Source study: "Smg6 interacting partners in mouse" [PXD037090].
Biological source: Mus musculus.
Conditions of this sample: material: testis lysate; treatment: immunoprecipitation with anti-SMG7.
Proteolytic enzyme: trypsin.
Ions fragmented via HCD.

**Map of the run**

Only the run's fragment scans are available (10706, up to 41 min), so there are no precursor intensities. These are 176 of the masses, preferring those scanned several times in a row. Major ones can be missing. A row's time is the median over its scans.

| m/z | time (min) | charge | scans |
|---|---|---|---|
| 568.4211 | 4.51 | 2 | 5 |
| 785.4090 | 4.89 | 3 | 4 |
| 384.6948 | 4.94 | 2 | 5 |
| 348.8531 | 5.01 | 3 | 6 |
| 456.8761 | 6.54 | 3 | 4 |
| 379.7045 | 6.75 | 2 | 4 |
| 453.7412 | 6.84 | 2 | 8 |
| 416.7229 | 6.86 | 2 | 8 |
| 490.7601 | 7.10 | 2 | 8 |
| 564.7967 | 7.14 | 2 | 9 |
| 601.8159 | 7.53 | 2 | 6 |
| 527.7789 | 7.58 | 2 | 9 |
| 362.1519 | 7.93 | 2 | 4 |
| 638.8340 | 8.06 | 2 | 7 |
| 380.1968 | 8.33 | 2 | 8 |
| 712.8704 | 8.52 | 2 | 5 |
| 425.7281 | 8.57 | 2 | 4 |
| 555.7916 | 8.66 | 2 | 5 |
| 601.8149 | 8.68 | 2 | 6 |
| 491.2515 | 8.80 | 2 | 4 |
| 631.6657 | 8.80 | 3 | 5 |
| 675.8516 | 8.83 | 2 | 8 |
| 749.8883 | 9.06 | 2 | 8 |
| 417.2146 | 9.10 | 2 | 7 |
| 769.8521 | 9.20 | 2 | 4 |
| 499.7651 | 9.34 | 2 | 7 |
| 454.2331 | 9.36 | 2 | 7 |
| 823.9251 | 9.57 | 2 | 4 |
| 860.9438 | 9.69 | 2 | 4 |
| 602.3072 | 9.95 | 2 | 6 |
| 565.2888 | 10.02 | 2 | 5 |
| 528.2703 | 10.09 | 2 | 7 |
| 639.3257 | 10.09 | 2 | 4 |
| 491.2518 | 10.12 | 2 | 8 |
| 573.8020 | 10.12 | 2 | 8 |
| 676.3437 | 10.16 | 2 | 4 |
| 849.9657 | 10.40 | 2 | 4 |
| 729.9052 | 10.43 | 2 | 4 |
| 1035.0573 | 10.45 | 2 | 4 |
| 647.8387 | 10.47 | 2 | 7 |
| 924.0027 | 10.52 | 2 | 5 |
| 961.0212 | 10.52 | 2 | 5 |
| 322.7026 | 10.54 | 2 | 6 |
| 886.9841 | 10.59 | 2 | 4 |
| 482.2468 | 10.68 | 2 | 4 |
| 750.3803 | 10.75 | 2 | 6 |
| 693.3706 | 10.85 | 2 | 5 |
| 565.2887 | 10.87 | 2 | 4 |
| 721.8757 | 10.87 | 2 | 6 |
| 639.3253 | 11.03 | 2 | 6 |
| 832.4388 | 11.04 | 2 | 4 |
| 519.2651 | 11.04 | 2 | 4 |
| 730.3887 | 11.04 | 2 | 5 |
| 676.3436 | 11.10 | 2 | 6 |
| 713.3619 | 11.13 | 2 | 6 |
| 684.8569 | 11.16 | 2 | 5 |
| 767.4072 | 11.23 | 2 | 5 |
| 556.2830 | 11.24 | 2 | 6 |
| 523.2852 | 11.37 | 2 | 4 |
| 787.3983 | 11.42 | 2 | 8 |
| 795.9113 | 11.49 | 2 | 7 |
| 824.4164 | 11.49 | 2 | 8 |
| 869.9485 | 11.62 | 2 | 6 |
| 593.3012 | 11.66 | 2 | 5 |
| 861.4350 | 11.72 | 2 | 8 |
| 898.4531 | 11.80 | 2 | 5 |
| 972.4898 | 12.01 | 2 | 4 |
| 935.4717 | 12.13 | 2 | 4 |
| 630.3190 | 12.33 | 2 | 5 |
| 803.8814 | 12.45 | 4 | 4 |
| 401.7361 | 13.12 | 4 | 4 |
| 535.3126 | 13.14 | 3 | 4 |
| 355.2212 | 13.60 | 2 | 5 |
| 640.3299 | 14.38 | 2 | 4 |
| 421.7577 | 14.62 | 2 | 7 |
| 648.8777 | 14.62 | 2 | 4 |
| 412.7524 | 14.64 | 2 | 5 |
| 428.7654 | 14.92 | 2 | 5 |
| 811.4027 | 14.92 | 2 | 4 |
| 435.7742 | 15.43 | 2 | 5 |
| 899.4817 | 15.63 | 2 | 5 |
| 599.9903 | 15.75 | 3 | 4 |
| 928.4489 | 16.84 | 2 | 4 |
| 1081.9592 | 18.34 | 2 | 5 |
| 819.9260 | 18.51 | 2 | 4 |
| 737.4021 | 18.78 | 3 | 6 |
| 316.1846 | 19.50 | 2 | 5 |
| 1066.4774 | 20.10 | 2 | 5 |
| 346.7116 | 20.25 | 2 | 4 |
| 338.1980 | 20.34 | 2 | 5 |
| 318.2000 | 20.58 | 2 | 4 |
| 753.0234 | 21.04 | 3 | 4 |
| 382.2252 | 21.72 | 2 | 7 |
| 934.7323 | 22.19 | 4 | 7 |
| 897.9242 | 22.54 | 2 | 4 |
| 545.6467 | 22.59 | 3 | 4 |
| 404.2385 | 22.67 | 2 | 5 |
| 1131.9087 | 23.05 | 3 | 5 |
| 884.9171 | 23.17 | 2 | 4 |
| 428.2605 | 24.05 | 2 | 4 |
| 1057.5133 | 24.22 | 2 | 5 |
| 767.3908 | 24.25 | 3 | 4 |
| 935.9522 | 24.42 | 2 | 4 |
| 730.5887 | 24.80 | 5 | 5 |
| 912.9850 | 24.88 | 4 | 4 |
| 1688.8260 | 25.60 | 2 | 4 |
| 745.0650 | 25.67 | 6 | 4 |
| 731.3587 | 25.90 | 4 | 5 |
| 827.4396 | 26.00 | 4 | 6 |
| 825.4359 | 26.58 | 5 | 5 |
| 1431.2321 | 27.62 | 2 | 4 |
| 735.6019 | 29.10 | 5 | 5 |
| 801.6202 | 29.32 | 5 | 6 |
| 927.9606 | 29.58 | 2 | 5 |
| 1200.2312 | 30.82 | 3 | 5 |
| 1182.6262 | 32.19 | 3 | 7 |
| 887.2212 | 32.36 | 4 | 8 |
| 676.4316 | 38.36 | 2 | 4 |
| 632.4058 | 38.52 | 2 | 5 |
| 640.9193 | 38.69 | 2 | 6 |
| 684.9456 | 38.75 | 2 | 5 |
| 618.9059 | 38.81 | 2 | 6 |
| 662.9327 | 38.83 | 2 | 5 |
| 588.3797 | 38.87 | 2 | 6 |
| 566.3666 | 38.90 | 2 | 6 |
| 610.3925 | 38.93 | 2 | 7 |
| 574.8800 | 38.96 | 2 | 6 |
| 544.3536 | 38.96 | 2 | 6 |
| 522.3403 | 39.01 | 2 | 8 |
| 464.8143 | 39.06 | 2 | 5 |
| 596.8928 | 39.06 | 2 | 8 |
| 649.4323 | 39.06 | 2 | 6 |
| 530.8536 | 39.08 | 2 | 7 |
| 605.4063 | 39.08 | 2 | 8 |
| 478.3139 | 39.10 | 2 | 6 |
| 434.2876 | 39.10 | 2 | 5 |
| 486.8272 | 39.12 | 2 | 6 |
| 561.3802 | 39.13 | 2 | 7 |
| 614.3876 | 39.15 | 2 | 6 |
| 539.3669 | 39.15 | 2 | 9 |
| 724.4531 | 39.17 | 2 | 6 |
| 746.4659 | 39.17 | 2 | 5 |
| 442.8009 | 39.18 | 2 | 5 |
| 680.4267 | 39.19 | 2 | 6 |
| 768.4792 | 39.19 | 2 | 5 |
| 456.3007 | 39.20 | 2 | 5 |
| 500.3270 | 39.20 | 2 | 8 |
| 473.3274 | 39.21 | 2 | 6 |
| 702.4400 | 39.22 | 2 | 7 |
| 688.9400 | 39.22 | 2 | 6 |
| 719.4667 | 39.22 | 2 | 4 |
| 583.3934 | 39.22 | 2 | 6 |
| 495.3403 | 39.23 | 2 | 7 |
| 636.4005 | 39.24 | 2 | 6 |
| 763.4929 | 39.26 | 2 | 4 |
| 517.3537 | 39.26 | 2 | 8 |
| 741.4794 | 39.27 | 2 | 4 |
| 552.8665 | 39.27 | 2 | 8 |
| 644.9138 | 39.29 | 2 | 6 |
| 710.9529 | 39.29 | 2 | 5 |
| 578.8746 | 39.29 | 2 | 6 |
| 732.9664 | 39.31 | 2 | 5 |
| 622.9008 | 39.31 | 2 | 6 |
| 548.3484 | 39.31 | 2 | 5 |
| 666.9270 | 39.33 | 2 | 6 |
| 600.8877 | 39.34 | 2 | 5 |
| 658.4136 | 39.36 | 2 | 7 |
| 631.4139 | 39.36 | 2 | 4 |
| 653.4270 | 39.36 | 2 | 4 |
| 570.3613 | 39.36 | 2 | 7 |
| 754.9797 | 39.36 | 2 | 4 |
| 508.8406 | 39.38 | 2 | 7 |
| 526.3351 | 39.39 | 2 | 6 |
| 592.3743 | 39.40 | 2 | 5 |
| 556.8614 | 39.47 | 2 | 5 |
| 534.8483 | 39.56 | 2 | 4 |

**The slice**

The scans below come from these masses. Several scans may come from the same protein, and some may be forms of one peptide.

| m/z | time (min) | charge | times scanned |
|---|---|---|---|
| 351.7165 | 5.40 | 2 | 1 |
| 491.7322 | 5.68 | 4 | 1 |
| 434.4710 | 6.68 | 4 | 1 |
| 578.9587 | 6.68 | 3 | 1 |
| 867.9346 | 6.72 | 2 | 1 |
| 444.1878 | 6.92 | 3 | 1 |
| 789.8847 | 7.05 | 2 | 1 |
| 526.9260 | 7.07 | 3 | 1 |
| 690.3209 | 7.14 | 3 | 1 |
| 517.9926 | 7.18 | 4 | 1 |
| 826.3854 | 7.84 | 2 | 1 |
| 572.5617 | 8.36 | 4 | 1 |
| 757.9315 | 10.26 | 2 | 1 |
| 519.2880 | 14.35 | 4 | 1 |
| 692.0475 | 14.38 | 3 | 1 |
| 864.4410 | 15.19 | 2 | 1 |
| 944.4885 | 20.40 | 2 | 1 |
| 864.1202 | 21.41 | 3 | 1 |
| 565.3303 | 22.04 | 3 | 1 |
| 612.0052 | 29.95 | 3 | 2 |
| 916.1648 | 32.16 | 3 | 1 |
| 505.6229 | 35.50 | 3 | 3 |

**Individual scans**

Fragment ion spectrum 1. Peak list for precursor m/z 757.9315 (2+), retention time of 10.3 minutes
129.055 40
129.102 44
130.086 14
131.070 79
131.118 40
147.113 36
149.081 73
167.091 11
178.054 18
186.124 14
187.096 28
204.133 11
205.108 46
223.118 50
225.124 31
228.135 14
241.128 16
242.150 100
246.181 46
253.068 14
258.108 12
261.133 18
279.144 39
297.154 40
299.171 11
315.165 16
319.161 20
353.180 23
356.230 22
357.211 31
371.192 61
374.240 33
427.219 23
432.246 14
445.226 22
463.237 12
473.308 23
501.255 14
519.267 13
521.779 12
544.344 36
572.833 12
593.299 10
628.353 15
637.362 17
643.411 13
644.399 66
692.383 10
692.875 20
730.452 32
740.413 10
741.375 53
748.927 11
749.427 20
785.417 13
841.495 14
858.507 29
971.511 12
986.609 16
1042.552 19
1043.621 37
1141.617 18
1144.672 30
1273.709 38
Sequences that fit:
#1 LQETGKQSVAVQVK [99%]
Protein: Isoform 3 of Nonsense-mediated mRNA decay factor SMG7 (Smg7, Q5RJH6-3)
Labelled peaks:
129.055 40 none
129.102 44 y1-H2O
130.086 14 y1-NH3
131.070 79 none
131.118 40 none
147.113 36 y1
149.081 73 none
167.091 11 none
178.054 18 none
186.124 14 int. GK
187.096 28 none
204.133 11 none
205.108 46 none
223.118 50 none
225.124 31 b2-NH3
228.135 14 int. VQ
241.128 16 none
242.150 100 b2
246.181 46 y2
253.068 14 none
258.108 12 int. QE
261.133 18 none
279.144 39 none
297.154 40 int. QSV-H2O
299.171 11 int. AVQ
315.165 16 int. QSV
319.161 20 none
353.180 23 b3-H2O
356.230 22 y3-H2O
357.211 31 y3-NH3
371.192 61 b3
374.240 33 y3
427.219 23 none
432.246 14 none
445.226 22 none
463.237 12 none
473.308 23 y4
501.255 14 none
519.267 13 none
521.779 12 b10++
544.344 36 y5
572.833 12 y11++
593.299 10 none
628.353 15 y12-H2O++
637.362 17 y12++
643.411 13 y6
644.399 66 none
692.383 10 y13-H2O++
692.875 20 y13-NH3++
730.452 32 y7
740.413 10 none
741.375 53 none
748.927 11 parent-H2O++
749.427 20 parent-NH3++
785.417 13 b7
841.495 14 none
858.507 29 y8
971.511 12 b9
986.609 16 y9
1042.552 19 b10
1043.621 37 y10
1141.617 18 b11
1144.672 30 y11
1273.709 38 y12

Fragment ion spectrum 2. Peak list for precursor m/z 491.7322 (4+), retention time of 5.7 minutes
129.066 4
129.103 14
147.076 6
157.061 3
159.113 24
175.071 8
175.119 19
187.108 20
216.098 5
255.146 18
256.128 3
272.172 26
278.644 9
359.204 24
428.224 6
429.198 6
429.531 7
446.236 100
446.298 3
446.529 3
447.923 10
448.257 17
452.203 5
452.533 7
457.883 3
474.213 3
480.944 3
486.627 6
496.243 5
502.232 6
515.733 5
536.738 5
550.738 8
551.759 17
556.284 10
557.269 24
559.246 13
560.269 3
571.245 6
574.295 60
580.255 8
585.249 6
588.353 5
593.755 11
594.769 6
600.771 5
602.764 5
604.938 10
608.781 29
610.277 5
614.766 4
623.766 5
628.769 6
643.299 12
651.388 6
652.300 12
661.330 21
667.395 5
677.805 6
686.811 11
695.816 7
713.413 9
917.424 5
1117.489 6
Sequences that fit:
#1 VSSDKERDGQNSSQSSPR [99%]
Protein: F-actin-uncapping protein LRRC16A (Carmil1, Q6EDY6)
Labelled peaks:
129.066 4 none
129.103 14 none
147.076 6 int. SS-CO
157.061 3 int. SS-H2O
159.113 24 a2
175.071 8 int. SS
175.119 19 y1
187.108 20 b2
216.098 5 int. SQ
255.146 18 y2-NH3
256.128 3 b3-H2O
272.172 26 y2
278.644 9 y5-H2O++
359.204 24 y3
428.224 6 y4-H2O
429.198 6 none
429.531 7 none
446.236 100 y4
446.298 3 none
446.529 3 none
447.923 10 none
448.257 17 none
452.203 5 none
452.533 7 none
457.883 3 none
474.213 3 none
480.944 3 none
486.627 6 none
496.243 5 none
502.232 6 none
515.733 5 y10-NH3++
536.738 5 none
550.738 8 none
551.759 17 b10++
556.284 10 y5-H2O
557.269 24 y5-NH3
559.246 13 none
560.269 3 none
571.245 6 none
574.295 60 y5
580.255 8 none
585.249 6 none
588.353 5 none
593.755 11 none
594.769 6 none
600.771 5 none
602.764 5 none
604.938 10 none
608.781 29 b11++
610.277 5 none
614.766 4 none
623.766 5 none
628.769 6 none
643.299 12 b12-H2O++
651.388 6 none
652.300 12 b12++
661.330 21 y6
667.395 5 none
677.805 6 none
686.811 11 b13-H2O++
695.816 7 b13++
713.413 9 none
917.424 5 b8
1117.489 6 none

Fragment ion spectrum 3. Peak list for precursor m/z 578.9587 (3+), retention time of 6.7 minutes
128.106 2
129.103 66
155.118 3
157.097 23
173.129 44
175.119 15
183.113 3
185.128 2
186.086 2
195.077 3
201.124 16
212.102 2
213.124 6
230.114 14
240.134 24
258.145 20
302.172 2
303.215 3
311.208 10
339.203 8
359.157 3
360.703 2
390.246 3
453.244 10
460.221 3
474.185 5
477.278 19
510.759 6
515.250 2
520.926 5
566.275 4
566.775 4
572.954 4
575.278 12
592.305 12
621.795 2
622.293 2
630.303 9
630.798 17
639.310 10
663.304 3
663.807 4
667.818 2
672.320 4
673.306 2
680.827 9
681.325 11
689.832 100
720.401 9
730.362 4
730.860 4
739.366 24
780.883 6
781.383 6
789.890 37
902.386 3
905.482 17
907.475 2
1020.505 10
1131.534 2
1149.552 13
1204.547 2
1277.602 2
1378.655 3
Sequences that fit:
#1 GVTVTQEDGQKDSSKR [99%]
Protein: Isoform 3 of Nonsense-mediated mRNA decay factor SMG7 (Smg7, Q5RJH6-3)
Labelled peaks:
128.106 2 none
129.103 66 a2
155.118 3 none
157.097 23 b2
173.129 44 int. VT-CO
175.119 15 y1
183.113 3 int. VT-H2O
185.128 2 none
186.086 2 int. GQ
195.077 3 none
201.124 16 int. VT
212.102 2 int. TQ-H2O
213.124 6 none
230.114 14 int. TQ
240.134 24 b3-H2O
258.145 20 b3
302.172 2 int. TVT
303.215 3 y2
311.208 10 none
339.203 8 b4-H2O
359.157 3 int. TQE
360.703 2 y6++
390.246 3 y3
453.244 10 y8++
460.221 3 none
474.185 5 int. TQED
477.278 19 y4
510.759 6 y9++
515.250 2 none
520.926 5 none
566.275 4 y10-H2O++
566.775 4 y10-H2O++ isotope
572.954 4 parent-H2O+++
575.278 12 y10++
592.305 12 y5
621.795 2 none
622.293 2 none
630.303 9 y11-H2O++
630.798 17 y11-NH3++
639.310 10 y11++
663.304 3 none
663.807 4 none
667.818 2 none
672.320 4 none
673.306 2 none
680.827 9 y12-H2O++
681.325 11 y12-NH3++
689.832 100 y12++
720.401 9 y6
730.362 4 y13-H2O++
730.860 4 y13-NH3++
739.366 24 y13++
780.883 6 b15++
781.383 6 y14-NH3++
789.890 37 y14++
902.386 3 none
905.482 17 y8
907.475 2 none
1020.505 10 y9
1131.534 2 y10-H2O
1149.552 13 y10
1204.547 2 none
1277.602 2 y11
1378.655 3 y12

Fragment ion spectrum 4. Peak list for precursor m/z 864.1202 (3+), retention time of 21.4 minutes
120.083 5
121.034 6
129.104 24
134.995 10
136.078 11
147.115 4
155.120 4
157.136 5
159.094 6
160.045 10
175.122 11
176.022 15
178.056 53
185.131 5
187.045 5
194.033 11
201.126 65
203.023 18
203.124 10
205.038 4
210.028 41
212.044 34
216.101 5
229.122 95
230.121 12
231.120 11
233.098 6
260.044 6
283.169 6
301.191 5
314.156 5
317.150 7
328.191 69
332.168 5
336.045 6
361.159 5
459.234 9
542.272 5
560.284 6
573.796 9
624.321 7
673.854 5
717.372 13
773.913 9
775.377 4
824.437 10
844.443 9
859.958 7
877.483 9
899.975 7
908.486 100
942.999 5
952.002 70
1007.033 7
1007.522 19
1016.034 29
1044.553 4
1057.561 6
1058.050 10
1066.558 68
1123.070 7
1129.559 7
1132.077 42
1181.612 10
Sequences that fit:
#1 DIVMTQSPATLSVTPGDRVSLSC(cam)R [90%]
Protein: B2 12-1 anti-human butyrylcholinesterase (BChE) light chain variable region (A0A0M4KPD8)
Labelled peaks:
120.083 5 none
121.034 6 none
129.104 24 none
134.995 10 none
136.078 11 none
147.115 4 none
155.120 4 none
157.136 5 none
159.094 6 none
160.045 10 none
175.122 11 y1
176.022 15 none
178.056 53 none
185.131 5 none
187.045 5 none
194.033 11 none
201.126 65 a2
203.023 18 none
203.124 10 int. VM-CO
205.038 4 none
210.028 41 none
212.044 34 none
216.101 5 int. QS
229.122 95 b2
230.121 12 none
231.120 11 int. VM
233.098 6 int. MT
260.044 6 none
283.169 6 none
301.191 5 none
314.156 5 int. VMT-H2O
317.150 7 int. TQS
328.191 69 b3
332.168 5 int. VMT
336.045 6 none
361.159 5 int. MTQ
459.234 9 b4
542.272 5 b5-H2O
560.284 6 b5
573.796 9 y10++
624.321 7 y11++
673.854 5 y12++
717.372 13 y13++
773.913 9 y14++
775.377 4 b7
824.437 10 y15++
844.443 9 none
859.958 7 y16++
877.483 9 y7
899.975 7 y17-NH3++
908.486 100 y17++
942.999 5 y18-H2O++
952.002 70 y18++
1007.033 7 y19-H2O++
1007.522 19 y19-NH3++
1016.034 29 y19++
1044.553 4 none
1057.561 6 y20-H2O++
1058.050 10 y20-NH3++
1066.558 68 y20++
1123.070 7 y21-H2O++
1129.559 7 y10-NH3
1132.077 42 y21++
1181.612 10 y22++

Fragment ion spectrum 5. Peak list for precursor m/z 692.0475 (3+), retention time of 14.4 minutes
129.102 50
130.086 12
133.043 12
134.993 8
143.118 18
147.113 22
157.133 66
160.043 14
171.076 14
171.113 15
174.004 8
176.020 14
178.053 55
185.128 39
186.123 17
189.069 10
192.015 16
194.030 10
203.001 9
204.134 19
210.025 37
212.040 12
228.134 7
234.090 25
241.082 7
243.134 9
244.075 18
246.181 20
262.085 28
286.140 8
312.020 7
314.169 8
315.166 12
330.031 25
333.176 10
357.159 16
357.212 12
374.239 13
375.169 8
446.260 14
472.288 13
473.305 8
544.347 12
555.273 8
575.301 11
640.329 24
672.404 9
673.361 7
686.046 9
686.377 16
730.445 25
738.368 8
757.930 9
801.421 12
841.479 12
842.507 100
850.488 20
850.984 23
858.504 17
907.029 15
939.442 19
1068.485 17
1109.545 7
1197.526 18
Against scan 1, this peptide measures about 559.27 Da heavier. Shared peaks include that scan's y1, y2, y3, y4, y5, y7 and y8. Shifted by that mass: that scan's b2 to 801.421 (b7 here).
Sequences that fit:
#1 C(cam)TLGKLQETGKQSVAVQVK [99%]
Protein: Isoform 3 of Nonsense-mediated mRNA decay factor SMG7 (Smg7, Q5RJH6-3)
Labelled peaks:
129.102 50 y1-H2O
130.086 12 y1-NH3
133.043 12 a1
134.993 8 none
143.118 18 none
147.113 22 y1
157.133 66 none
160.043 14 none
171.076 14 none
171.113 15 none
174.004 8 none
176.020 14 none
178.053 55 none
185.128 39 none
186.123 17 none
189.069 10 none
192.015 16 none
194.030 10 none
203.001 9 none
204.134 19 none
210.025 37 none
212.040 12 none
228.134 7 none
234.090 25 a2
241.082 7 none
243.134 9 none
244.075 18 b2-H2O
246.181 20 y2
262.085 28 b2
286.140 8 none
312.020 7 none
314.169 8 none
315.166 12 int. QSV
330.031 25 none
333.176 10 none
357.159 16 b3-H2O
357.212 12 y3-NH3
374.239 13 y3
375.169 8 b3
446.260 14 none
472.288 13 none
473.305 8 y4
544.347 12 y5
555.273 8 none
575.301 11 none
640.329 24 none
672.404 9 none
673.361 7 none
686.046 9 parent-H2O+++
686.377 16 parent-NH3+++
730.445 25 y7
738.368 8 none
757.930 9 y14++
801.421 12 b7
841.479 12 y8-NH3
842.507 100 none
850.488 20 y16++
850.984 23 y16++ isotope
858.504 17 y8
907.029 15 y17++
939.442 19 none
1068.485 17 none
1109.545 7 none
1197.526 18 none

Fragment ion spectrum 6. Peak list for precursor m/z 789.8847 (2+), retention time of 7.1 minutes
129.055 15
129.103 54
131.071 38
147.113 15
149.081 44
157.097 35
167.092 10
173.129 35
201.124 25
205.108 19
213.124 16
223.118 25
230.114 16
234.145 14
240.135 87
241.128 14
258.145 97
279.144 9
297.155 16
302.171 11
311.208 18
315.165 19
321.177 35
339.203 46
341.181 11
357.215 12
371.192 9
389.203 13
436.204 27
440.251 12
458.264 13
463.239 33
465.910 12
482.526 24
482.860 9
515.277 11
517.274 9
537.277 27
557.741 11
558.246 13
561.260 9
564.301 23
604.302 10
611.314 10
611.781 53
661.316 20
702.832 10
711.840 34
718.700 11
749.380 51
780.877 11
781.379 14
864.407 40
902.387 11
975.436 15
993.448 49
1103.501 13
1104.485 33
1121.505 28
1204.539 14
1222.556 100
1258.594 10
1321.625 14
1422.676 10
Against scan 3, the neutral mass is about 156.10 Da lighter. Recurring here: that scan's b2 and b3. Moved by the same mass: that scan's y2 to 147.113 (y1 here), y3 to 234.145 (y2 here), y4 to 321.177 (y3 here), y5 to 436.204 (y4 here), y6 to 564.301 (y5 here).
Sequences that fit:
#1 GVTVTQEDGQKDSSK [99%]
Protein: Isoform 3 of Nonsense-mediated mRNA decay factor SMG7 (Smg7, Q5RJH6-3)
Labelled peaks:
129.055 15 none
129.103 54 a2
131.071 38 none
147.113 15 y1
149.081 44 none
157.097 35 b2
167.092 10 none
173.129 35 int. VT-CO
201.124 25 int. VT
205.108 19 none
213.124 16 none
223.118 25 none
230.114 16 int. TQ
234.145 14 y2
240.135 87 b3-H2O
241.128 14 none
258.145 97 b3
279.144 9 none
297.155 16 none
302.171 11 int. TVT
311.208 18 none
315.165 19 none
321.177 35 y3
339.203 46 b4-H2O
341.181 11 none
357.215 12 b4
371.192 9 none
389.203 13 none
436.204 27 y4
440.251 12 b5-H2O
458.264 13 b5
463.239 33 none
465.910 12 none
482.526 24 none
482.860 9 none
515.277 11 none
517.274 9 none
537.277 27 none
557.741 11 none
558.246 13 none
561.260 9 y10++
564.301 23 y5
604.302 10 none
611.314 10 none
611.781 53 y11++
661.316 20 y12++
702.832 10 y13-H2O++
711.840 34 y13++
718.700 11 none
749.380 51 y7
780.877 11 parent-H2O++
781.379 14 parent-NH3++
864.407 40 y8
902.387 11 none
975.436 15 y9-H2O
993.448 49 y9
1103.501 13 y10-H2O
1104.485 33 y10-NH3
1121.505 28 y10
1204.539 14 y11-H2O
1222.556 100 y11
1258.594 10 b12
1321.625 14 y12
1422.676 10 y13

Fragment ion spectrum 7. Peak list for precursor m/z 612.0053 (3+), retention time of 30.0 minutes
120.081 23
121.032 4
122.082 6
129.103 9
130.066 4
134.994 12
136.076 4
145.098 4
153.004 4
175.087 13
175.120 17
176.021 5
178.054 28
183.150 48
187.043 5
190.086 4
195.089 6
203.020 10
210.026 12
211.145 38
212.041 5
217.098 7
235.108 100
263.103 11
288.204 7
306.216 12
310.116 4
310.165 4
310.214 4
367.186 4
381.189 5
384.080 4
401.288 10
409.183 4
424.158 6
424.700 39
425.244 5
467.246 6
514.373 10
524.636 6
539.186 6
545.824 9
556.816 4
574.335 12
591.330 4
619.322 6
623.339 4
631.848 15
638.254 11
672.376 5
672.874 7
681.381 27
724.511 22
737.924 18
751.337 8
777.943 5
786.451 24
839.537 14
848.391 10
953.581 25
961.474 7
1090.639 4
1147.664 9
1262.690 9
Sequences that fit:
#1 DFPLVDGHNDLPLLLR [99%]
Protein: Dipeptidase 3 (Dpep3, Q9DA79)
Labelled peaks:
120.081 23 Imm-F
121.032 4 none
122.082 6 none
129.103 9 none
130.066 4 none
134.994 12 none
136.076 4 none
145.098 4 none
153.004 4 none
175.087 13 none
175.120 17 y1
176.021 5 none
178.054 28 none
183.150 48 int. PL-CO
187.043 5 none
190.086 4 none
195.089 6 int. GH
203.020 10 none
210.026 12 none
211.145 38 int. PL
212.041 5 none
217.098 7 none
235.108 100 a2
263.103 11 b2
288.204 7 y2
306.216 12 y5++
310.116 4 int. DGH
310.165 4 none
310.214 4 int. PLV
367.186 4 none
381.189 5 none
384.080 4 none
401.288 10 y3
409.183 4 int. VDGH
424.158 6 int. DGHN
424.700 39 none
425.244 5 none
467.246 6 none
514.373 10 y4
524.636 6 y14+++
539.186 6 none
545.824 9 y9++
556.816 4 none
574.335 12 y10++
591.330 4 none
619.322 6 int. PLVDGH
623.339 4 y11-NH3++
631.848 15 y11++
638.254 11 none
672.376 5 y12-H2O++
672.874 7 y12-NH3++
681.381 27 y12++
724.511 22 y6
737.924 18 y13++
751.337 8 none
777.943 5 y14-NH3++
786.451 24 y14++
839.537 14 y7
848.391 10 none
953.581 25 y8
961.474 7 none
1090.639 4 y9
1147.664 9 y10
1262.690 9 y11

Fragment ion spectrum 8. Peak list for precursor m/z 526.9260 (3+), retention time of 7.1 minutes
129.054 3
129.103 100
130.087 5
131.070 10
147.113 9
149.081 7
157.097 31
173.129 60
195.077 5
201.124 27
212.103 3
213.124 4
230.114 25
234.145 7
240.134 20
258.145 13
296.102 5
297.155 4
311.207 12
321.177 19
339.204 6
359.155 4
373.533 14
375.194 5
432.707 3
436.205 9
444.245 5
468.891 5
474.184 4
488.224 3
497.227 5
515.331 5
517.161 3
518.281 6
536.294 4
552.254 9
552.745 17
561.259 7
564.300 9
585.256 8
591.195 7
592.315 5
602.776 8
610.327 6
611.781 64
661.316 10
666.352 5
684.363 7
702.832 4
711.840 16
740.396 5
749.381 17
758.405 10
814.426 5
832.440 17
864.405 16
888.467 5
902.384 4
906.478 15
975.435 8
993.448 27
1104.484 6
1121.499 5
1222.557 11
Same neutral mass as scan 6, in a different charge state and at about the same time. Shared peaks include that scan's y8, y9, y10, y10++, y11, y11++, y12++ and y13++.
Sequences that fit:
#1 GVTVTQEDGQKDSSK [99%]
Protein: Isoform 3 of Nonsense-mediated mRNA decay factor SMG7 (Smg7, Q5RJH6-3)
Labelled peaks:
129.054 3 none
129.103 100 a2
130.087 5 y1-NH3
131.070 10 none
147.113 9 y1
149.081 7 none
157.097 31 b2
173.129 60 int. VT-CO
195.077 5 none
201.124 27 int. VT
212.103 3 int. TQ-H2O
213.124 4 none
230.114 25 int. TQ
234.145 7 y2
240.134 20 b3-H2O
258.145 13 b3
296.102 5 none
297.155 4 none
311.207 12 none
321.177 19 y3
339.204 6 b4-H2O
359.155 4 int. TQE
373.533 14 none
375.194 5 y7++
432.707 3 y8++
436.205 9 y4
444.245 5 none
468.891 5 none
474.184 4 int. TQED
488.224 3 y9-H2O++
497.227 5 y9++
515.331 5 none
517.161 3 none
518.281 6 none
536.294 4 none
552.254 9 y10-H2O++
552.745 17 y10-NH3++
561.259 7 y10++
564.300 9 y5
585.256 8 none
591.195 7 none
592.315 5 none
602.776 8 y11-H2O++
610.327 6 none
611.781 64 y11++
661.316 10 y12++
666.352 5 none
684.363 7 none
702.832 4 y13-H2O++
711.840 16 y13++
740.396 5 none
749.381 17 y7
758.405 10 none
814.426 5 none
832.440 17 none
864.405 16 y8
888.467 5 none
902.384 4 none
906.478 15 none
975.435 8 y9-H2O
993.448 27 y9
1104.484 6 y10-NH3
1121.499 5 y10
1222.557 11 y11

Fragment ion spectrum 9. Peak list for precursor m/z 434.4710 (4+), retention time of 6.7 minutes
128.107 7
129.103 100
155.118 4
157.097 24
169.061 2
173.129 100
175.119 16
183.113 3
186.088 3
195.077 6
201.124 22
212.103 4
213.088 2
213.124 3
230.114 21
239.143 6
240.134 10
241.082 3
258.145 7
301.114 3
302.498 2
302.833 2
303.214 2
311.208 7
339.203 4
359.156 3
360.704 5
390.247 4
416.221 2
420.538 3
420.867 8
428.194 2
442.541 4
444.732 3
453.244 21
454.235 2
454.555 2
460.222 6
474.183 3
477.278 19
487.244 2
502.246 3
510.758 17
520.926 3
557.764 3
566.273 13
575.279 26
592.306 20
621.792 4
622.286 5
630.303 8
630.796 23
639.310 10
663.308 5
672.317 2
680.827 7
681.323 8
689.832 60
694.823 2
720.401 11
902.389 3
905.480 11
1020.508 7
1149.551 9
Same neutral mass as scan 3, in a different charge state and at about the same time. Recurring here: that scan's y8, y8++, y9, y9++, y10, y10++, y11++ and y12++.
Sequences that fit:
#1 GVTVTQEDGQKDSSKR [99%]
Protein: Isoform 3 of Nonsense-mediated mRNA decay factor SMG7 (Smg7, Q5RJH6-3)
Labelled peaks:
128.107 7 none
129.103 100 a2
155.118 4 none
157.097 24 b2
169.061 2 none
173.129 100 int. VT-CO
175.119 16 y1
183.113 3 int. VT-H2O
186.088 3 int. GQ
195.077 6 none
201.124 22 int. VT
212.103 4 int. TQ-H2O
213.088 2 none
213.124 3 none
230.114 21 int. TQ
239.143 6 y4++
240.134 10 b3-H2O
241.082 3 none
258.145 7 b3
301.114 3 int. DGQ
302.498 2 y8+++
302.833 2 y8+++ isotope
303.214 2 y2
311.208 7 none
339.203 4 b4-H2O
359.156 3 int. TQE
360.704 5 y6++
390.247 4 y3
416.221 2 y7-NH3++
420.538 3 none
420.867 8 none
428.194 2 none
442.541 4 none
444.732 3 y8-NH3++
453.244 21 y8++
454.235 2 none
454.555 2 none
460.222 6 y12+++
474.183 3 int. TQED
477.278 19 y4
487.244 2 none
502.246 3 y9-NH3++
510.758 17 y9++
520.926 3 b15+++
557.764 3 none
566.273 13 y10-H2O++
575.279 26 y10++
592.306 20 y5
621.792 4 none
622.286 5 none
630.303 8 y11-H2O++
630.796 23 y11-NH3++
639.310 10 y11++
663.308 5 none
672.317 2 none
680.827 7 y12-H2O++
681.323 8 y12-NH3++
689.832 60 y12++
694.823 2 none
720.401 11 y6
902.389 3 none
905.480 11 y8
1020.508 7 y9
1149.551 9 y10

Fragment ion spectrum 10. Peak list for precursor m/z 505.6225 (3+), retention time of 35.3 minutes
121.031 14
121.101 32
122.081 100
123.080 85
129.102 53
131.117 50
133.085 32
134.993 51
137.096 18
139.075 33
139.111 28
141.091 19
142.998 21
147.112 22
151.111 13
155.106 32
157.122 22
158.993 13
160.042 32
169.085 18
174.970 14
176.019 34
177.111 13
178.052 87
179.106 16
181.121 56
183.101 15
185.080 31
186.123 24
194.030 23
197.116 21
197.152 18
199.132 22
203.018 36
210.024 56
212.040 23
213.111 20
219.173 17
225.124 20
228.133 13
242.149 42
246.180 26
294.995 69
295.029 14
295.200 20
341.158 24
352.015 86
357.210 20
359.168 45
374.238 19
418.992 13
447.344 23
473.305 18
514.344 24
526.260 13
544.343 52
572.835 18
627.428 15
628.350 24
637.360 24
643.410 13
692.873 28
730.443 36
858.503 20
The same neutral mass as scan 1, at another charge, but 25 min later. The peaks in common include that scan's y3, y4, y5, y6, y7, y8, y11++ and y12++.
Sequences that fit:
#1 LQETGKQSVAVQVK [99%]
Protein: Isoform 3 of Nonsense-mediated mRNA decay factor SMG7 (Smg7, Q5RJH6-3)
Labelled peaks:
121.031 14 none
121.101 32 none
122.081 100 none
123.080 85 none
129.102 53 y1-H2O
131.117 50 none
133.085 32 none
134.993 51 none
137.096 18 none
139.075 33 none
139.111 28 none
141.091 19 none
142.998 21 none
147.112 22 y1
151.111 13 none
155.106 32 none
157.122 22 none
158.993 13 none
160.042 32 none
169.085 18 none
174.970 14 none
176.019 34 none
177.111 13 none
178.052 87 none
179.106 16 none
181.121 56 none
183.101 15 none
185.080 31 none
186.123 24 none
194.030 23 none
197.116 21 none
197.152 18 none
199.132 22 none
203.018 36 none
210.024 56 none
212.040 23 none
213.111 20 none
219.173 17 none
225.124 20 b2-NH3
228.133 13 none
242.149 42 b2
246.180 26 y2
294.995 69 none
295.029 14 none
295.200 20 none
341.158 24 none
352.015 86 none
357.210 20 y3-NH3
359.168 45 none
374.238 19 y3
418.992 13 none
447.344 23 none
473.305 18 y4
514.344 24 none
526.260 13 none
544.343 52 y5
572.835 18 y11++
627.428 15 none
628.350 24 y12-H2O++
637.360 24 y12++
643.410 13 y6
692.873 28 y13-NH3++
730.443 36 y7
858.503 20 y8

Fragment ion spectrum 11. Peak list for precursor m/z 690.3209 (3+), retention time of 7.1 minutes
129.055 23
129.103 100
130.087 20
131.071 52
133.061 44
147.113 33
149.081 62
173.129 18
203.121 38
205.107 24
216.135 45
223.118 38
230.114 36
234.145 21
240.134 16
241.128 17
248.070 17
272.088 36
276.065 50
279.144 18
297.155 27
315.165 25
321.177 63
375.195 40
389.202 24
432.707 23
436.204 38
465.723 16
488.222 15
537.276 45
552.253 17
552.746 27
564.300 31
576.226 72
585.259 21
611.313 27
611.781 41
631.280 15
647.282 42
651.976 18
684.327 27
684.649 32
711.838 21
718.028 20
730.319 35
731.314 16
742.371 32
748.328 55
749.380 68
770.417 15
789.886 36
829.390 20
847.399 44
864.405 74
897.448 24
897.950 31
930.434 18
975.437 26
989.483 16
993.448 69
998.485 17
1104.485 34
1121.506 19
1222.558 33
Compared with scan 8, the neutral mass is about 490.18 Da heavier. The peaks in common include that scan's y7++, y8, y8++, y9, y10, y11, y11++ and y13++. Moved by the same mass: scan 8's b2 to 647.282 (b6 here), b3 to 748.328 (b7 here).
Sequences that fit:
#1 DC(cam)SKGVTVTQEDGQKDSSK [99%]
Protein: Isoform 3 of Nonsense-mediated mRNA decay factor SMG7 (Smg7, Q5RJH6-3)
Labelled peaks:
129.055 23 none
129.103 100 y1-H2O
130.087 20 y1-NH3
131.071 52 none
133.061 44 none
147.113 33 y1
149.081 62 none
173.129 18 none
203.121 38 none
205.107 24 none
216.135 45 y2-H2O
223.118 38 none
230.114 36 int. TQ
234.145 21 y2
240.134 16 none
241.128 17 none
248.070 17 a2
272.088 36 none
276.065 50 b2
279.144 18 none
297.155 27 none
315.165 25 none
321.177 63 y3
375.195 40 y7++
389.202 24 none
432.707 23 y8++
436.204 38 y4
465.723 16 b9-H2O++
488.222 15 y9-H2O++
537.276 45 none
552.253 17 y10-H2O++
552.746 27 y10-NH3++
564.300 31 y5
576.226 72 none
585.259 21 none
611.313 27 none
611.781 41 y11++
631.280 15 none
647.282 42 b6
651.976 18 y18+++
684.327 27 none
684.649 32 parent-NH3+++
711.838 21 y13++
718.028 20 none
730.319 35 b7-H2O
731.314 16 none
742.371 32 none
748.328 55 b7
749.380 68 y7
770.417 15 none
789.886 36 y15++
829.390 20 b8-H2O
847.399 44 b8
864.405 74 y8
897.448 24 y17++
897.950 31 y17++ isotope
930.434 18 b9-H2O
975.437 26 y9-H2O
989.483 16 none
993.448 69 y9
998.485 17 none
1104.485 34 y10-NH3
1121.506 19 y10
1222.558 33 y11

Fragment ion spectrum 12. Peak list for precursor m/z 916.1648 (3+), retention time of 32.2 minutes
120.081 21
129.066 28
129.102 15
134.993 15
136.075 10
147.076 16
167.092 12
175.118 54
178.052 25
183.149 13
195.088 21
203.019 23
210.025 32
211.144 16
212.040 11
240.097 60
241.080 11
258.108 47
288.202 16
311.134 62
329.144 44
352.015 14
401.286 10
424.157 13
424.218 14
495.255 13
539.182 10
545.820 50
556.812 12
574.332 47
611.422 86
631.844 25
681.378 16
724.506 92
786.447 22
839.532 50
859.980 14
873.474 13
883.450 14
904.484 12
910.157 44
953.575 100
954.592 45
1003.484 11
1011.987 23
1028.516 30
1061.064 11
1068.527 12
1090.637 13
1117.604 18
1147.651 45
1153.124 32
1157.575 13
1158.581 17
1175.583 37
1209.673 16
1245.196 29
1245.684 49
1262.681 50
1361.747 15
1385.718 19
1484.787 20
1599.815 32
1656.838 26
Relative to scan 7, this peptide measures about 912.48 Da heavier. Shared peaks include that scan's y9, y9++, y10, y10++, y11, y11++, y12++ and y14++. Shifted by that mass: scan 7's b2 to 1175.583 (b10 here).
Sequences that fit:
#1 EQALALMRDFPLVDGHNDLPLLLR [99%]
Protein: Dipeptidase 3 (Dpep3, Q9DA79)
Labelled peaks:
120.081 21 Imm-F
129.066 28 none
129.102 15 none
134.993 15 none
136.075 10 none
147.076 16 none
167.092 12 int. GH-CO
175.118 54 y1
178.052 25 none
183.149 13 int. PL-CO
195.088 21 int. GH
203.019 23 none
210.025 32 none
211.144 16 int. PL
212.040 11 none
240.097 60 b2-H2O
241.080 11 b2-NH3
258.108 47 b2
288.202 16 y2
311.134 62 b3-H2O
329.144 44 b3
352.015 14 none
401.286 10 y3
424.157 13 int. DGHN
424.218 14 b4-H2O
495.255 13 b5-H2O
539.182 10 none
545.820 50 y9++
556.812 12 none
574.332 47 y10++
611.422 86 y5
631.844 25 y11++
681.378 16 y12++
724.506 92 y6
786.447 22 y14++
839.532 50 y7
859.980 14 y15++
873.474 13 none
883.450 14 none
904.484 12 none
910.157 44 parent-H2O+++
953.575 100 y8
954.592 45 none
1003.484 11 none
1011.987 23 b18++
1028.516 30 b9
1061.064 11 y18++
1068.527 12 b19++
1090.637 13 y9
1117.604 18 y19++
1147.651 45 y10
1153.124 32 y20++
1157.575 13 b10-H2O
1158.581 17 b10-H2O isotope
1175.583 37 b10
1209.673 16 y21++
1245.196 29 none
1245.684 49 none
1262.681 50 y11
1361.747 15 y12
1385.718 19 b12
1484.787 20 b13
1599.815 32 b14
1656.838 26 b15

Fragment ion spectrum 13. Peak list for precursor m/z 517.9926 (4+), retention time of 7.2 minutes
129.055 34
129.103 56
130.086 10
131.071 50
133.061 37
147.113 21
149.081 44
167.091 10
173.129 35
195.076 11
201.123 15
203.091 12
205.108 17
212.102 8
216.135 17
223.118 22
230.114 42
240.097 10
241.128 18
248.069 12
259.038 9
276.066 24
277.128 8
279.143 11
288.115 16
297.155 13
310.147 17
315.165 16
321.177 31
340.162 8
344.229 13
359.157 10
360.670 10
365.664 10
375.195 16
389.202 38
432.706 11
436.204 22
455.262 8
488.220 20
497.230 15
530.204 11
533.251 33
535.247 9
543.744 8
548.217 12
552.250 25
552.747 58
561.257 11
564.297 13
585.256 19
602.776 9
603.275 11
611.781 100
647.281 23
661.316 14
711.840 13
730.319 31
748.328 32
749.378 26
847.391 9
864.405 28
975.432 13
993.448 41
The same neutral mass as scan 11, at another charge and at about the same time. Shared peaks include scan 11's y5, y7, y7++, y8, y8++, y9, y11++ and y13++.
Sequences that fit:
#1 DC(cam)SKGVTVTQEDGQKDSSK [99%]
Protein: Isoform 3 of Nonsense-mediated mRNA decay factor SMG7 (Smg7, Q5RJH6-3)
Labelled peaks:
129.055 34 none
129.103 56 y1-H2O
130.086 10 y1-NH3
131.071 50 none
133.061 37 none
147.113 21 y1
149.081 44 none
167.091 10 none
173.129 35 int. VT-CO
195.076 11 none
201.123 15 int. VT
203.091 12 none
205.108 17 none
212.102 8 int. TQ-H2O
216.135 17 y2-H2O
223.118 22 none
230.114 42 int. TQ
240.097 10 none
241.128 18 none
248.069 12 a2
259.038 9 none
276.066 24 b2
277.128 8 none
279.143 11 none
288.115 16 none
297.155 13 none
310.147 17 none
315.165 16 none
321.177 31 y3
340.162 8 none
344.229 13 none
359.157 10 int. TQE
360.670 10 none
365.664 10 b7-H2O++
375.195 16 y7++
389.202 38 none
432.706 11 y8++
436.204 22 y4
455.262 8 none
488.220 20 y9-H2O++
497.230 15 y9++
530.204 11 b5-H2O
533.251 33 none
535.247 9 none
543.744 8 none
548.217 12 b5
552.250 25 y10-H2O++
552.747 58 y10-NH3++
561.257 11 y10++
564.297 13 y5
585.256 19 none
602.776 9 y11-H2O++
603.275 11 b11++
611.781 100 y11++
647.281 23 b6
661.316 14 y12++
711.840 13 y13++
730.319 31 b7-H2O
748.328 32 b7
749.378 26 y7
847.391 9 b8
864.405 28 y8
975.432 13 y9-H2O
993.448 41 y9

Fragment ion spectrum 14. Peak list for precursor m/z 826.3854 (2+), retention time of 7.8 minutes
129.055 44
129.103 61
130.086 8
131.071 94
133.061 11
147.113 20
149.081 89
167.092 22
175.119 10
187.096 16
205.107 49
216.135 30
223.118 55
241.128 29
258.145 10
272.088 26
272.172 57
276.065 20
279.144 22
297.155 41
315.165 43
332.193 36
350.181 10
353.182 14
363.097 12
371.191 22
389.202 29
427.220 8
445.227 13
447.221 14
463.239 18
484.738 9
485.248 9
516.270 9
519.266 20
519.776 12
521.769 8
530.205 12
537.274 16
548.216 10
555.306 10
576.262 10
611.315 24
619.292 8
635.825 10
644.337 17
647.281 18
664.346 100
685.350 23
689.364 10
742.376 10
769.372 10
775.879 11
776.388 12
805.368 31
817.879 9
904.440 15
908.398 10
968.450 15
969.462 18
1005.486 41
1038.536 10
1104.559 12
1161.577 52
Relative to scan 11, the neutral mass is about 417.18 Da lighter. The peaks in common include that scan's b2, b6 and y1. Moved by the same mass: scan 11's y7 to 332.193 (y3 here), y8 to 447.221 (y4 here), y9 to 576.262 (y5 here), y11 to 805.368 (y7 here).
Sequences that fit:
#1 DC(cam)SKGVTVTQEDGQK [99%]
Protein: Isoform 3 of Nonsense-mediated mRNA decay factor SMG7 (Smg7, Q5RJH6-3)
Labelled peaks:
129.055 44 none
129.103 61 y1-H2O
130.086 8 y1-NH3
131.071 94 none
133.061 11 none
147.113 20 y1
149.081 89 none
167.092 22 none
175.119 10 none
187.096 16 none
205.107 49 none
216.135 30 none
223.118 55 none
241.128 29 none
258.145 10 y2-NH3
272.088 26 none
272.172 57 none
276.065 20 b2
279.144 22 none
297.155 41 none
315.165 43 y3-NH3
332.193 36 y3
350.181 10 none
353.182 14 none
363.097 12 b3
371.191 22 none
389.202 29 none
427.220 8 none
445.227 13 none
447.221 14 y4
463.239 18 none
484.738 9 none
485.248 9 none
516.270 9 none
519.266 20 none
519.776 12 none
521.769 8 none
530.205 12 b5-H2O
537.274 16 none
548.216 10 b5
555.306 10 none
576.262 10 y5
611.315 24 none
619.292 8 a6
635.825 10 none
644.337 17 none
647.281 18 b6
664.346 100 none
685.350 23 none
689.364 10 none
742.376 10 none
769.372 10 none
775.879 11 none
776.388 12 none
805.368 31 y7
817.879 9 parent-NH3++
904.440 15 y8
908.398 10 none
968.450 15 none
969.462 18 none
1005.486 41 y9
1038.536 10 none
1104.559 12 y10
1161.577 52 y11

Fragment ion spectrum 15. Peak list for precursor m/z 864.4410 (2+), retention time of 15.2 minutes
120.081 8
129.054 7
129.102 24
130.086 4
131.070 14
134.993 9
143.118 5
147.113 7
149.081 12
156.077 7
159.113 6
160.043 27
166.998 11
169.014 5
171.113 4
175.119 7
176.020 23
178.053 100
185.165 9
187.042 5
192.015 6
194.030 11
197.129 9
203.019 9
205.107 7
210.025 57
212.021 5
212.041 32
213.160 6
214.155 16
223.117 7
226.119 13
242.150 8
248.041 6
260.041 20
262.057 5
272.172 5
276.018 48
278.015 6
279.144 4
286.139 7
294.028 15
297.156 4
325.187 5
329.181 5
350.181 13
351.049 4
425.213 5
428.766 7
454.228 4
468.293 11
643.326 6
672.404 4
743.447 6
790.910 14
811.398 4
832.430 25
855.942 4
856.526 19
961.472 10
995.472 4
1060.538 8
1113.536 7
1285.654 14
Sequences that fit:
#1 QISNPQVEPQNFQAK [99%]
Protein: Coiled-coil serine rich 2 (Ccser2, A0A286YEB1)
Labelled peaks:
120.081 8 Imm-F
129.054 7 none
129.102 24 y1-H2O
130.086 4 y1-NH3
131.070 14 none
134.993 9 none
143.118 5 none
147.113 7 y1
149.081 12 none
156.077 7 none
159.113 6 none
160.043 27 none
166.998 11 none
169.014 5 none
171.113 4 none
175.119 7 none
176.020 23 none
178.053 100 none
185.165 9 none
187.042 5 none
192.015 6 none
194.030 11 none
197.129 9 none
203.019 9 none
205.107 7 none
210.025 57 none
212.021 5 none
212.041 32 none
213.160 6 none
214.155 16 a2
223.117 7 none
226.119 13 none
242.150 8 b2
248.041 6 none
260.041 20 none
262.057 5 none
272.172 5 none
276.018 48 none
278.015 6 none
279.144 4 none
286.139 7 none
294.028 15 none
297.156 4 none
325.187 5 none
329.181 5 b3
350.181 13 none
351.049 4 none
425.213 5 b4-H2O
428.766 7 none
454.228 4 none
468.293 11 none
643.326 6 y11++
672.404 4 none
743.447 6 none
790.910 14 none
811.398 4 none
832.430 25 y7
855.942 4 none
856.526 19 none
961.472 10 y8
995.472 4 none
1060.538 8 y9
1113.536 7 none
1285.654 14 y11

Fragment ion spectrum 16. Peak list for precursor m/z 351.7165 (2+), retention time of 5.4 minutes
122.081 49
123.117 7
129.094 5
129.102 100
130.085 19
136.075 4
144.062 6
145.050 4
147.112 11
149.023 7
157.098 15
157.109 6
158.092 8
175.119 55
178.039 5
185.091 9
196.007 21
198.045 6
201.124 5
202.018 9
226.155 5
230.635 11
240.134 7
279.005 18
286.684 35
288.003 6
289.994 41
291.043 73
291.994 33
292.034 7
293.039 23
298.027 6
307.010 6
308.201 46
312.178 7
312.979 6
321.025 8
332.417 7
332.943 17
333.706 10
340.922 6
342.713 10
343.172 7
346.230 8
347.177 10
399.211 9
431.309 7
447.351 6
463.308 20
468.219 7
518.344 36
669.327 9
Sequences that fit: no reliable match

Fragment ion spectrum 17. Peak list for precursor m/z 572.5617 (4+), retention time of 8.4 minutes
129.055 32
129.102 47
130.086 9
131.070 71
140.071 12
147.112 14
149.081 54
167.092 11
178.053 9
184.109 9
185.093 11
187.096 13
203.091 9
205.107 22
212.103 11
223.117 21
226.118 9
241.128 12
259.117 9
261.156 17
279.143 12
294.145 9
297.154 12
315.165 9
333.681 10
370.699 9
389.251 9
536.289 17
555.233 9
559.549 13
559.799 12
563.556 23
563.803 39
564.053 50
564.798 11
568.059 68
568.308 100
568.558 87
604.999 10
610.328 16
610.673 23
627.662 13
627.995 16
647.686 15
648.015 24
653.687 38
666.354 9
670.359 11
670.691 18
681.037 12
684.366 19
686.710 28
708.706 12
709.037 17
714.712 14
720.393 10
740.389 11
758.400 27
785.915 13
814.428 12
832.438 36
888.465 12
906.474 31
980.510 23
Sequences that fit: no reliable match

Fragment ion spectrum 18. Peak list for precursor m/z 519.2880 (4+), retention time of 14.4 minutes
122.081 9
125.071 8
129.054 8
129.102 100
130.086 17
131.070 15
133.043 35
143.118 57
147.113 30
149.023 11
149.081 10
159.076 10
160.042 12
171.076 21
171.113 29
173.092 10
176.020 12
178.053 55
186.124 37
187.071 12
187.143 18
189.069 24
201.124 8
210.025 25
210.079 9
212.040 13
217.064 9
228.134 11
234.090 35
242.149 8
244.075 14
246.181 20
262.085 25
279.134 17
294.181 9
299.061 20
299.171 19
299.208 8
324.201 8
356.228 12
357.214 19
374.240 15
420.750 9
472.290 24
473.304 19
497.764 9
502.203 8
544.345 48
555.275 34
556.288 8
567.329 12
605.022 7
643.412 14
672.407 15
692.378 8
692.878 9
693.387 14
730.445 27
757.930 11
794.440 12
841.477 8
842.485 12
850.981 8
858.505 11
The same neutral mass as scan 5, at another charge and at about the same time. Recurring here: that scan's y1, y2, y3, y4, y5, y7, y8 and y14++.
Sequences that fit:
#1 C(cam)TLGKLQETGKQSVAVQVK [99%]
Protein: Isoform 3 of Nonsense-mediated mRNA decay factor SMG7 (Smg7, Q5RJH6-3)
Labelled peaks:
122.081 9 none
125.071 8 none
129.054 8 none
129.102 100 y1-H2O
130.086 17 y1-NH3
131.070 15 none
133.043 35 a1
143.118 57 none
147.113 30 y1
149.023 11 none
149.081 10 none
159.076 10 none
160.042 12 none
171.076 21 none
171.113 29 none
173.092 10 none
176.020 12 none
178.053 55 none
186.124 37 none
187.071 12 none
187.143 18 none
189.069 24 none
201.124 8 none
210.025 25 none
210.079 9 none
212.040 13 none
217.064 9 none
228.134 11 none
234.090 35 a2
242.149 8 none
244.075 14 b2-H2O
246.181 20 y2
262.085 25 b2
279.134 17 none
294.181 9 none
299.061 20 none
299.171 19 int. AVQ
299.208 8 int. LGK
324.201 8 none
356.228 12 y3-H2O
357.214 19 y3-NH3
374.240 15 y3
420.750 9 y8-H2O++
472.290 24 none
473.304 19 y4
497.764 9 none
502.203 8 none
544.345 48 y5
555.275 34 none
556.288 8 none
567.329 12 y16+++
605.022 7 y17+++
643.412 14 y6
672.407 15 none
692.378 8 y13-H2O++
692.878 9 y13-NH3++
693.387 14 none
730.445 27 y7
757.930 11 y14++
794.440 12 none
841.477 8 y8-NH3
842.485 12 none
850.981 8 none
858.505 11 y8

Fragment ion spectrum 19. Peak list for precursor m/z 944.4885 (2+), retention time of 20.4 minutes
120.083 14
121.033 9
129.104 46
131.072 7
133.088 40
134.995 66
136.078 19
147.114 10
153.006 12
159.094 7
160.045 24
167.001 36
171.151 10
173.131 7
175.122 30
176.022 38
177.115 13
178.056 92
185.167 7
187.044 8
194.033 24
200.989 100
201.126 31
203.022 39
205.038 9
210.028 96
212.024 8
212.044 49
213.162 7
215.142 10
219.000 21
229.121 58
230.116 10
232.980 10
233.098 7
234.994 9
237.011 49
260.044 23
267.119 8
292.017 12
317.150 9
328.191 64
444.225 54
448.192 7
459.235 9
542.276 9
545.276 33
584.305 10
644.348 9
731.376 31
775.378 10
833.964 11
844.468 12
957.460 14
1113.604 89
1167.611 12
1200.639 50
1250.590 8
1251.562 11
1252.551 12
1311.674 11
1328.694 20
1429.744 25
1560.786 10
Relative to scan 4, this peptide measures about 702.38 Da lighter. The peaks in common include that scan's b2, b3, b4, b7 and y1.
Sequences that fit:
#1 DIVMTQSPATLSVTPGDR [90%]
Protein: B2 12-1 anti-human butyrylcholinesterase (BChE) light chain variable region (A0A0M4KPD8)
Labelled peaks:
120.083 14 none
121.033 9 none
129.104 46 none
131.072 7 none
133.088 40 none
134.995 66 none
136.078 19 none
147.114 10 none
153.006 12 none
159.094 7 none
160.045 24 none
167.001 36 none
171.151 10 none
173.131 7 none
175.122 30 y1
176.022 38 none
177.115 13 none
178.056 92 none
185.167 7 none
187.044 8 none
194.033 24 none
200.989 100 none
201.126 31 a2
203.022 39 none
205.038 9 none
210.028 96 none
212.024 8 none
212.044 49 none
213.162 7 none
215.142 10 none
219.000 21 none
229.121 58 b2
230.116 10 none
232.980 10 none
233.098 7 none
234.994 9 none
237.011 49 none
260.044 23 none
267.119 8 none
292.017 12 none
317.150 9 int. TQS
328.191 64 b3
444.225 54 y4
448.192 7 int. MTQS
459.235 9 b4
542.276 9 b5-H2O
545.276 33 y5
584.305 10 none
644.348 9 y6
731.376 31 y7
775.378 10 b7
833.964 11 none
844.468 12 y8
957.460 14 none
1113.604 89 y11
1167.611 12 none
1200.639 50 y12
1250.590 8 none
1251.562 11 none
1252.551 12 none
1311.674 11 y13-NH3
1328.694 20 y13
1429.744 25 y14
1560.786 10 y15

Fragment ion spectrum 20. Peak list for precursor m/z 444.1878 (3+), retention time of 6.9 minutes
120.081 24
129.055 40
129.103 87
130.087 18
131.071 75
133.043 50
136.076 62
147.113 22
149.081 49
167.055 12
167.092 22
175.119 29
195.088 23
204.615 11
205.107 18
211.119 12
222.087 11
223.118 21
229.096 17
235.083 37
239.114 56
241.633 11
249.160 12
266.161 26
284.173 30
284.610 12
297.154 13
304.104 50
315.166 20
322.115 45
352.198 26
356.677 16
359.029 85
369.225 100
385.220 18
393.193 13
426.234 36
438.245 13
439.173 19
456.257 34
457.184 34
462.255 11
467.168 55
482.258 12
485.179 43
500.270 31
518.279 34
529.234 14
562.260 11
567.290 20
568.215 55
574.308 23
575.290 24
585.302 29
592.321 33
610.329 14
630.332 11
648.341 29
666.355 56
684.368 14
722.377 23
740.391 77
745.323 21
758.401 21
Sequences that fit: unknown

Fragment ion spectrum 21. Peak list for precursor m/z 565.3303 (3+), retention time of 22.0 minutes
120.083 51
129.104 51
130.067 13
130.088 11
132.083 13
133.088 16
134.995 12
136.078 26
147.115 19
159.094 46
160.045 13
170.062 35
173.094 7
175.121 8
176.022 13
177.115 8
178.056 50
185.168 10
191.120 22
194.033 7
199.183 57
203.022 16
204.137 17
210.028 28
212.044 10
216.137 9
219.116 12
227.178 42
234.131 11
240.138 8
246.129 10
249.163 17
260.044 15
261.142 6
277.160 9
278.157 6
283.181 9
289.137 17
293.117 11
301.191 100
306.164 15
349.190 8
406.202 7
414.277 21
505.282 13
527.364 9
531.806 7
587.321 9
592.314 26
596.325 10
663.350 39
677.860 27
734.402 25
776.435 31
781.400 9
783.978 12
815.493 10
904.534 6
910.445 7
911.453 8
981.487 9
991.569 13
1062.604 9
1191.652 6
Sequences that fit:
#1 LLIYRASTLASGVSSR [99%]
Labelled peaks:
120.083 51 none
129.104 51 none
130.067 13 none
130.088 11 none
132.083 13 none
133.088 16 none
134.995 12 none
136.078 26 Imm-Y
147.115 19 none
159.094 46 none
160.045 13 none
170.062 35 none
173.094 7 none
175.121 8 y1
176.022 13 none
177.115 8 none
178.056 50 none
185.168 10 none
191.120 22 none
194.033 7 none
199.183 57 a2
203.022 16 none
204.137 17 none
210.028 28 none
212.044 10 none
216.137 9 none
219.116 12 none
227.178 42 b2
234.131 11 none
240.138 8 none
246.129 10 none
249.163 17 none
260.044 15 none
261.142 6 none
277.160 9 none
278.157 6 none
283.181 9 none
289.137 17 none
293.117 11 none
301.191 100 none
306.164 15 none
349.190 8 y3
406.202 7 none
414.277 21 none
505.282 13 y5
527.364 9 none
531.806 7 none
587.321 9 y12-H2O++
592.314 26 y6
596.325 10 y12++
663.350 39 y7
677.860 27 y13++
734.402 25 y14++
776.435 31 y8
781.400 9 none
783.978 12 none
815.493 10 none
904.534 6 none
910.445 7 none
911.453 8 none
981.487 9 none
991.569 13 none
1062.604 9 none
1191.652 6 y12

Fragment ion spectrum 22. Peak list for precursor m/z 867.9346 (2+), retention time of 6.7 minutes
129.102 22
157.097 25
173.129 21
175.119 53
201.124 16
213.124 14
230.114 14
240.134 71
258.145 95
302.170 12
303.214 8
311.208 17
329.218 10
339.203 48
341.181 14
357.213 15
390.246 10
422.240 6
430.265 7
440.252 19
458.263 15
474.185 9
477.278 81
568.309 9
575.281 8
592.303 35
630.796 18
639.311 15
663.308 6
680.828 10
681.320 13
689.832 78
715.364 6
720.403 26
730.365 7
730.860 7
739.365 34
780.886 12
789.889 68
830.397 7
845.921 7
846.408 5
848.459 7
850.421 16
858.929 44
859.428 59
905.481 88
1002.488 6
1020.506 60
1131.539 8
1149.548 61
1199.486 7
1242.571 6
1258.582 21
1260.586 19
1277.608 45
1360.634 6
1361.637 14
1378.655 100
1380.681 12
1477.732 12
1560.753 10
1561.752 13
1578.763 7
The same neutral mass as scan 9, in a different charge state and at about the same time. Recurring here: scan 9's y5, y6, y8, y9, y10, y10++, y11++ and y12++.
Sequences that fit:
#1 GVTVTQEDGQKDSSKR [99%]
Protein: Isoform 3 of Nonsense-mediated mRNA decay factor SMG7 (Smg7, Q5RJH6-3)
Labelled peaks:
129.102 22 a2
157.097 25 b2
173.129 21 int. VT-CO
175.119 53 y1
201.124 16 int. VT
213.124 14 none
230.114 14 int. TQ
240.134 71 b3-H2O
258.145 95 b3
302.170 12 int. TVT
303.214 8 y2
311.208 17 none
329.218 10 a4
339.203 48 b4-H2O
341.181 14 none
357.213 15 b4
390.246 10 y3
422.240 6 none
430.265 7 a5
440.252 19 b5-H2O
458.263 15 b5
474.185 9 int. TQED
477.278 81 y4
568.309 9 b6-H2O
575.281 8 y10++
592.303 35 y5
630.796 18 y11-NH3++
639.311 15 y11++
663.308 6 none
680.828 10 y12-H2O++
681.320 13 y12-NH3++
689.832 78 y12++
715.364 6 b7
720.403 26 y6
730.365 7 y13-H2O++
730.860 7 y13-NH3++
739.365 34 y13++
780.886 12 b15++
789.889 68 y14++
830.397 7 b8
845.921 7 none
846.408 5 none
848.459 7 y7
850.421 16 none
858.929 44 parent-H2O++
859.428 59 parent-NH3++
905.481 88 y8
1002.488 6 y9-H2O
1020.506 60 y9
1131.539 8 y10-H2O
1149.548 61 y10
1199.486 7 none
1242.571 6 none
1258.582 21 b12
1260.586 19 y11-NH3
1277.608 45 y11
1360.634 6 y12-H2O
1361.637 14 y12-NH3
1378.655 100 y12
1380.681 12 none
1477.732 12 y13
1560.753 10 b15
1561.752 13 y14-NH3
1578.763 7 y14

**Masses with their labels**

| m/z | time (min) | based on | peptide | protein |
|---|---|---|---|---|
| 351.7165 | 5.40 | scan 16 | no label | - |
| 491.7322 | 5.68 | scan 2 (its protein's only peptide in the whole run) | VSSDKERDGQNSSQSSPR | Carmil1 (rests on one peptide) |
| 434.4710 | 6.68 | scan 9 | GVTVTQEDGQKDSSKR | Smg7 |
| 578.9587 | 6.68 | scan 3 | GVTVTQEDGQKDSSKR | Smg7 |
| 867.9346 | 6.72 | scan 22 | GVTVTQEDGQKDSSKR | Smg7 |
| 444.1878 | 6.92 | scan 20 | no label | - |
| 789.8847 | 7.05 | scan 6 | GVTVTQEDGQKDSSK | Smg7 |
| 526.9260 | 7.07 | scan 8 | GVTVTQEDGQKDSSK | Smg7 |
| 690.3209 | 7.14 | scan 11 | DC(cam)SKGVTVTQEDGQKDSSK | Smg7 |
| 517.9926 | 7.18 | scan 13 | DC(cam)SKGVTVTQEDGQKDSSK | Smg7 |
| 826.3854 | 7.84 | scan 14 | DC(cam)SKGVTVTQEDGQK | Smg7 |
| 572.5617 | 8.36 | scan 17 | no label | - |
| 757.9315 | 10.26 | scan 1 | LQETGKQSVAVQVK | Smg7 |
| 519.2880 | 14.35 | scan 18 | C(cam)TLGKLQETGKQSVAVQVK | Smg7 |
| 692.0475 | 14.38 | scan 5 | C(cam)TLGKLQETGKQSVAVQVK | Smg7 |
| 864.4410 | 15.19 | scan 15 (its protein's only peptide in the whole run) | QISNPQVEPQNFQAK | Ccser2 (rests on one peptide) |
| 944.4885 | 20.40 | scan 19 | DIVMTQSPATLSVTPGDR | B2 12-1 anti-human butyrylcholinesterase (BChE) light chain variable region (A0A0M4KPD8) |
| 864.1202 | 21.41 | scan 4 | DIVMTQSPATLSVTPGDRVSLSC(cam)R | B2 12-1 anti-human butyrylcholinesterase (BChE) light chain variable region (A0A0M4KPD8) |
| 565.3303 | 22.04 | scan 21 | LLIYRASTLASGVSSR | - |
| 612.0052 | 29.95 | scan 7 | DFPLVDGHNDLPLLLR | Dpep3 |
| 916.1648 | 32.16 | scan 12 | EQALALMRDFPLVDGHNDLPLLLR | Dpep3 |
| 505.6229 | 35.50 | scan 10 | LQETGKQSVAVQVK | Smg7 |

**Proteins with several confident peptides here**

- Scans 1, 3, 5, 6, 8, 9, 10, 11, 13, 14, 18 and 22: 6 peptides of Isoform 3 of Nonsense-mediated mRNA decay factor SMG7 (Smg7, Q5RJH6-3). These scans cover residues 569-588 and 595-613 of its 1134 residues.
- Scans 4 and 19: 2 peptides of B2 12-1 anti-human butyrylcholinesterase (BChE) light chain variable region (A0A0M4KPD8). These scans cover residues 1-24 of its 107 residues.
- Scans 7 and 12: 2 peptides of Dipeptidase 3 (Dpep3, Q9DA79). These scans cover residues 79-102 of its 493 residues.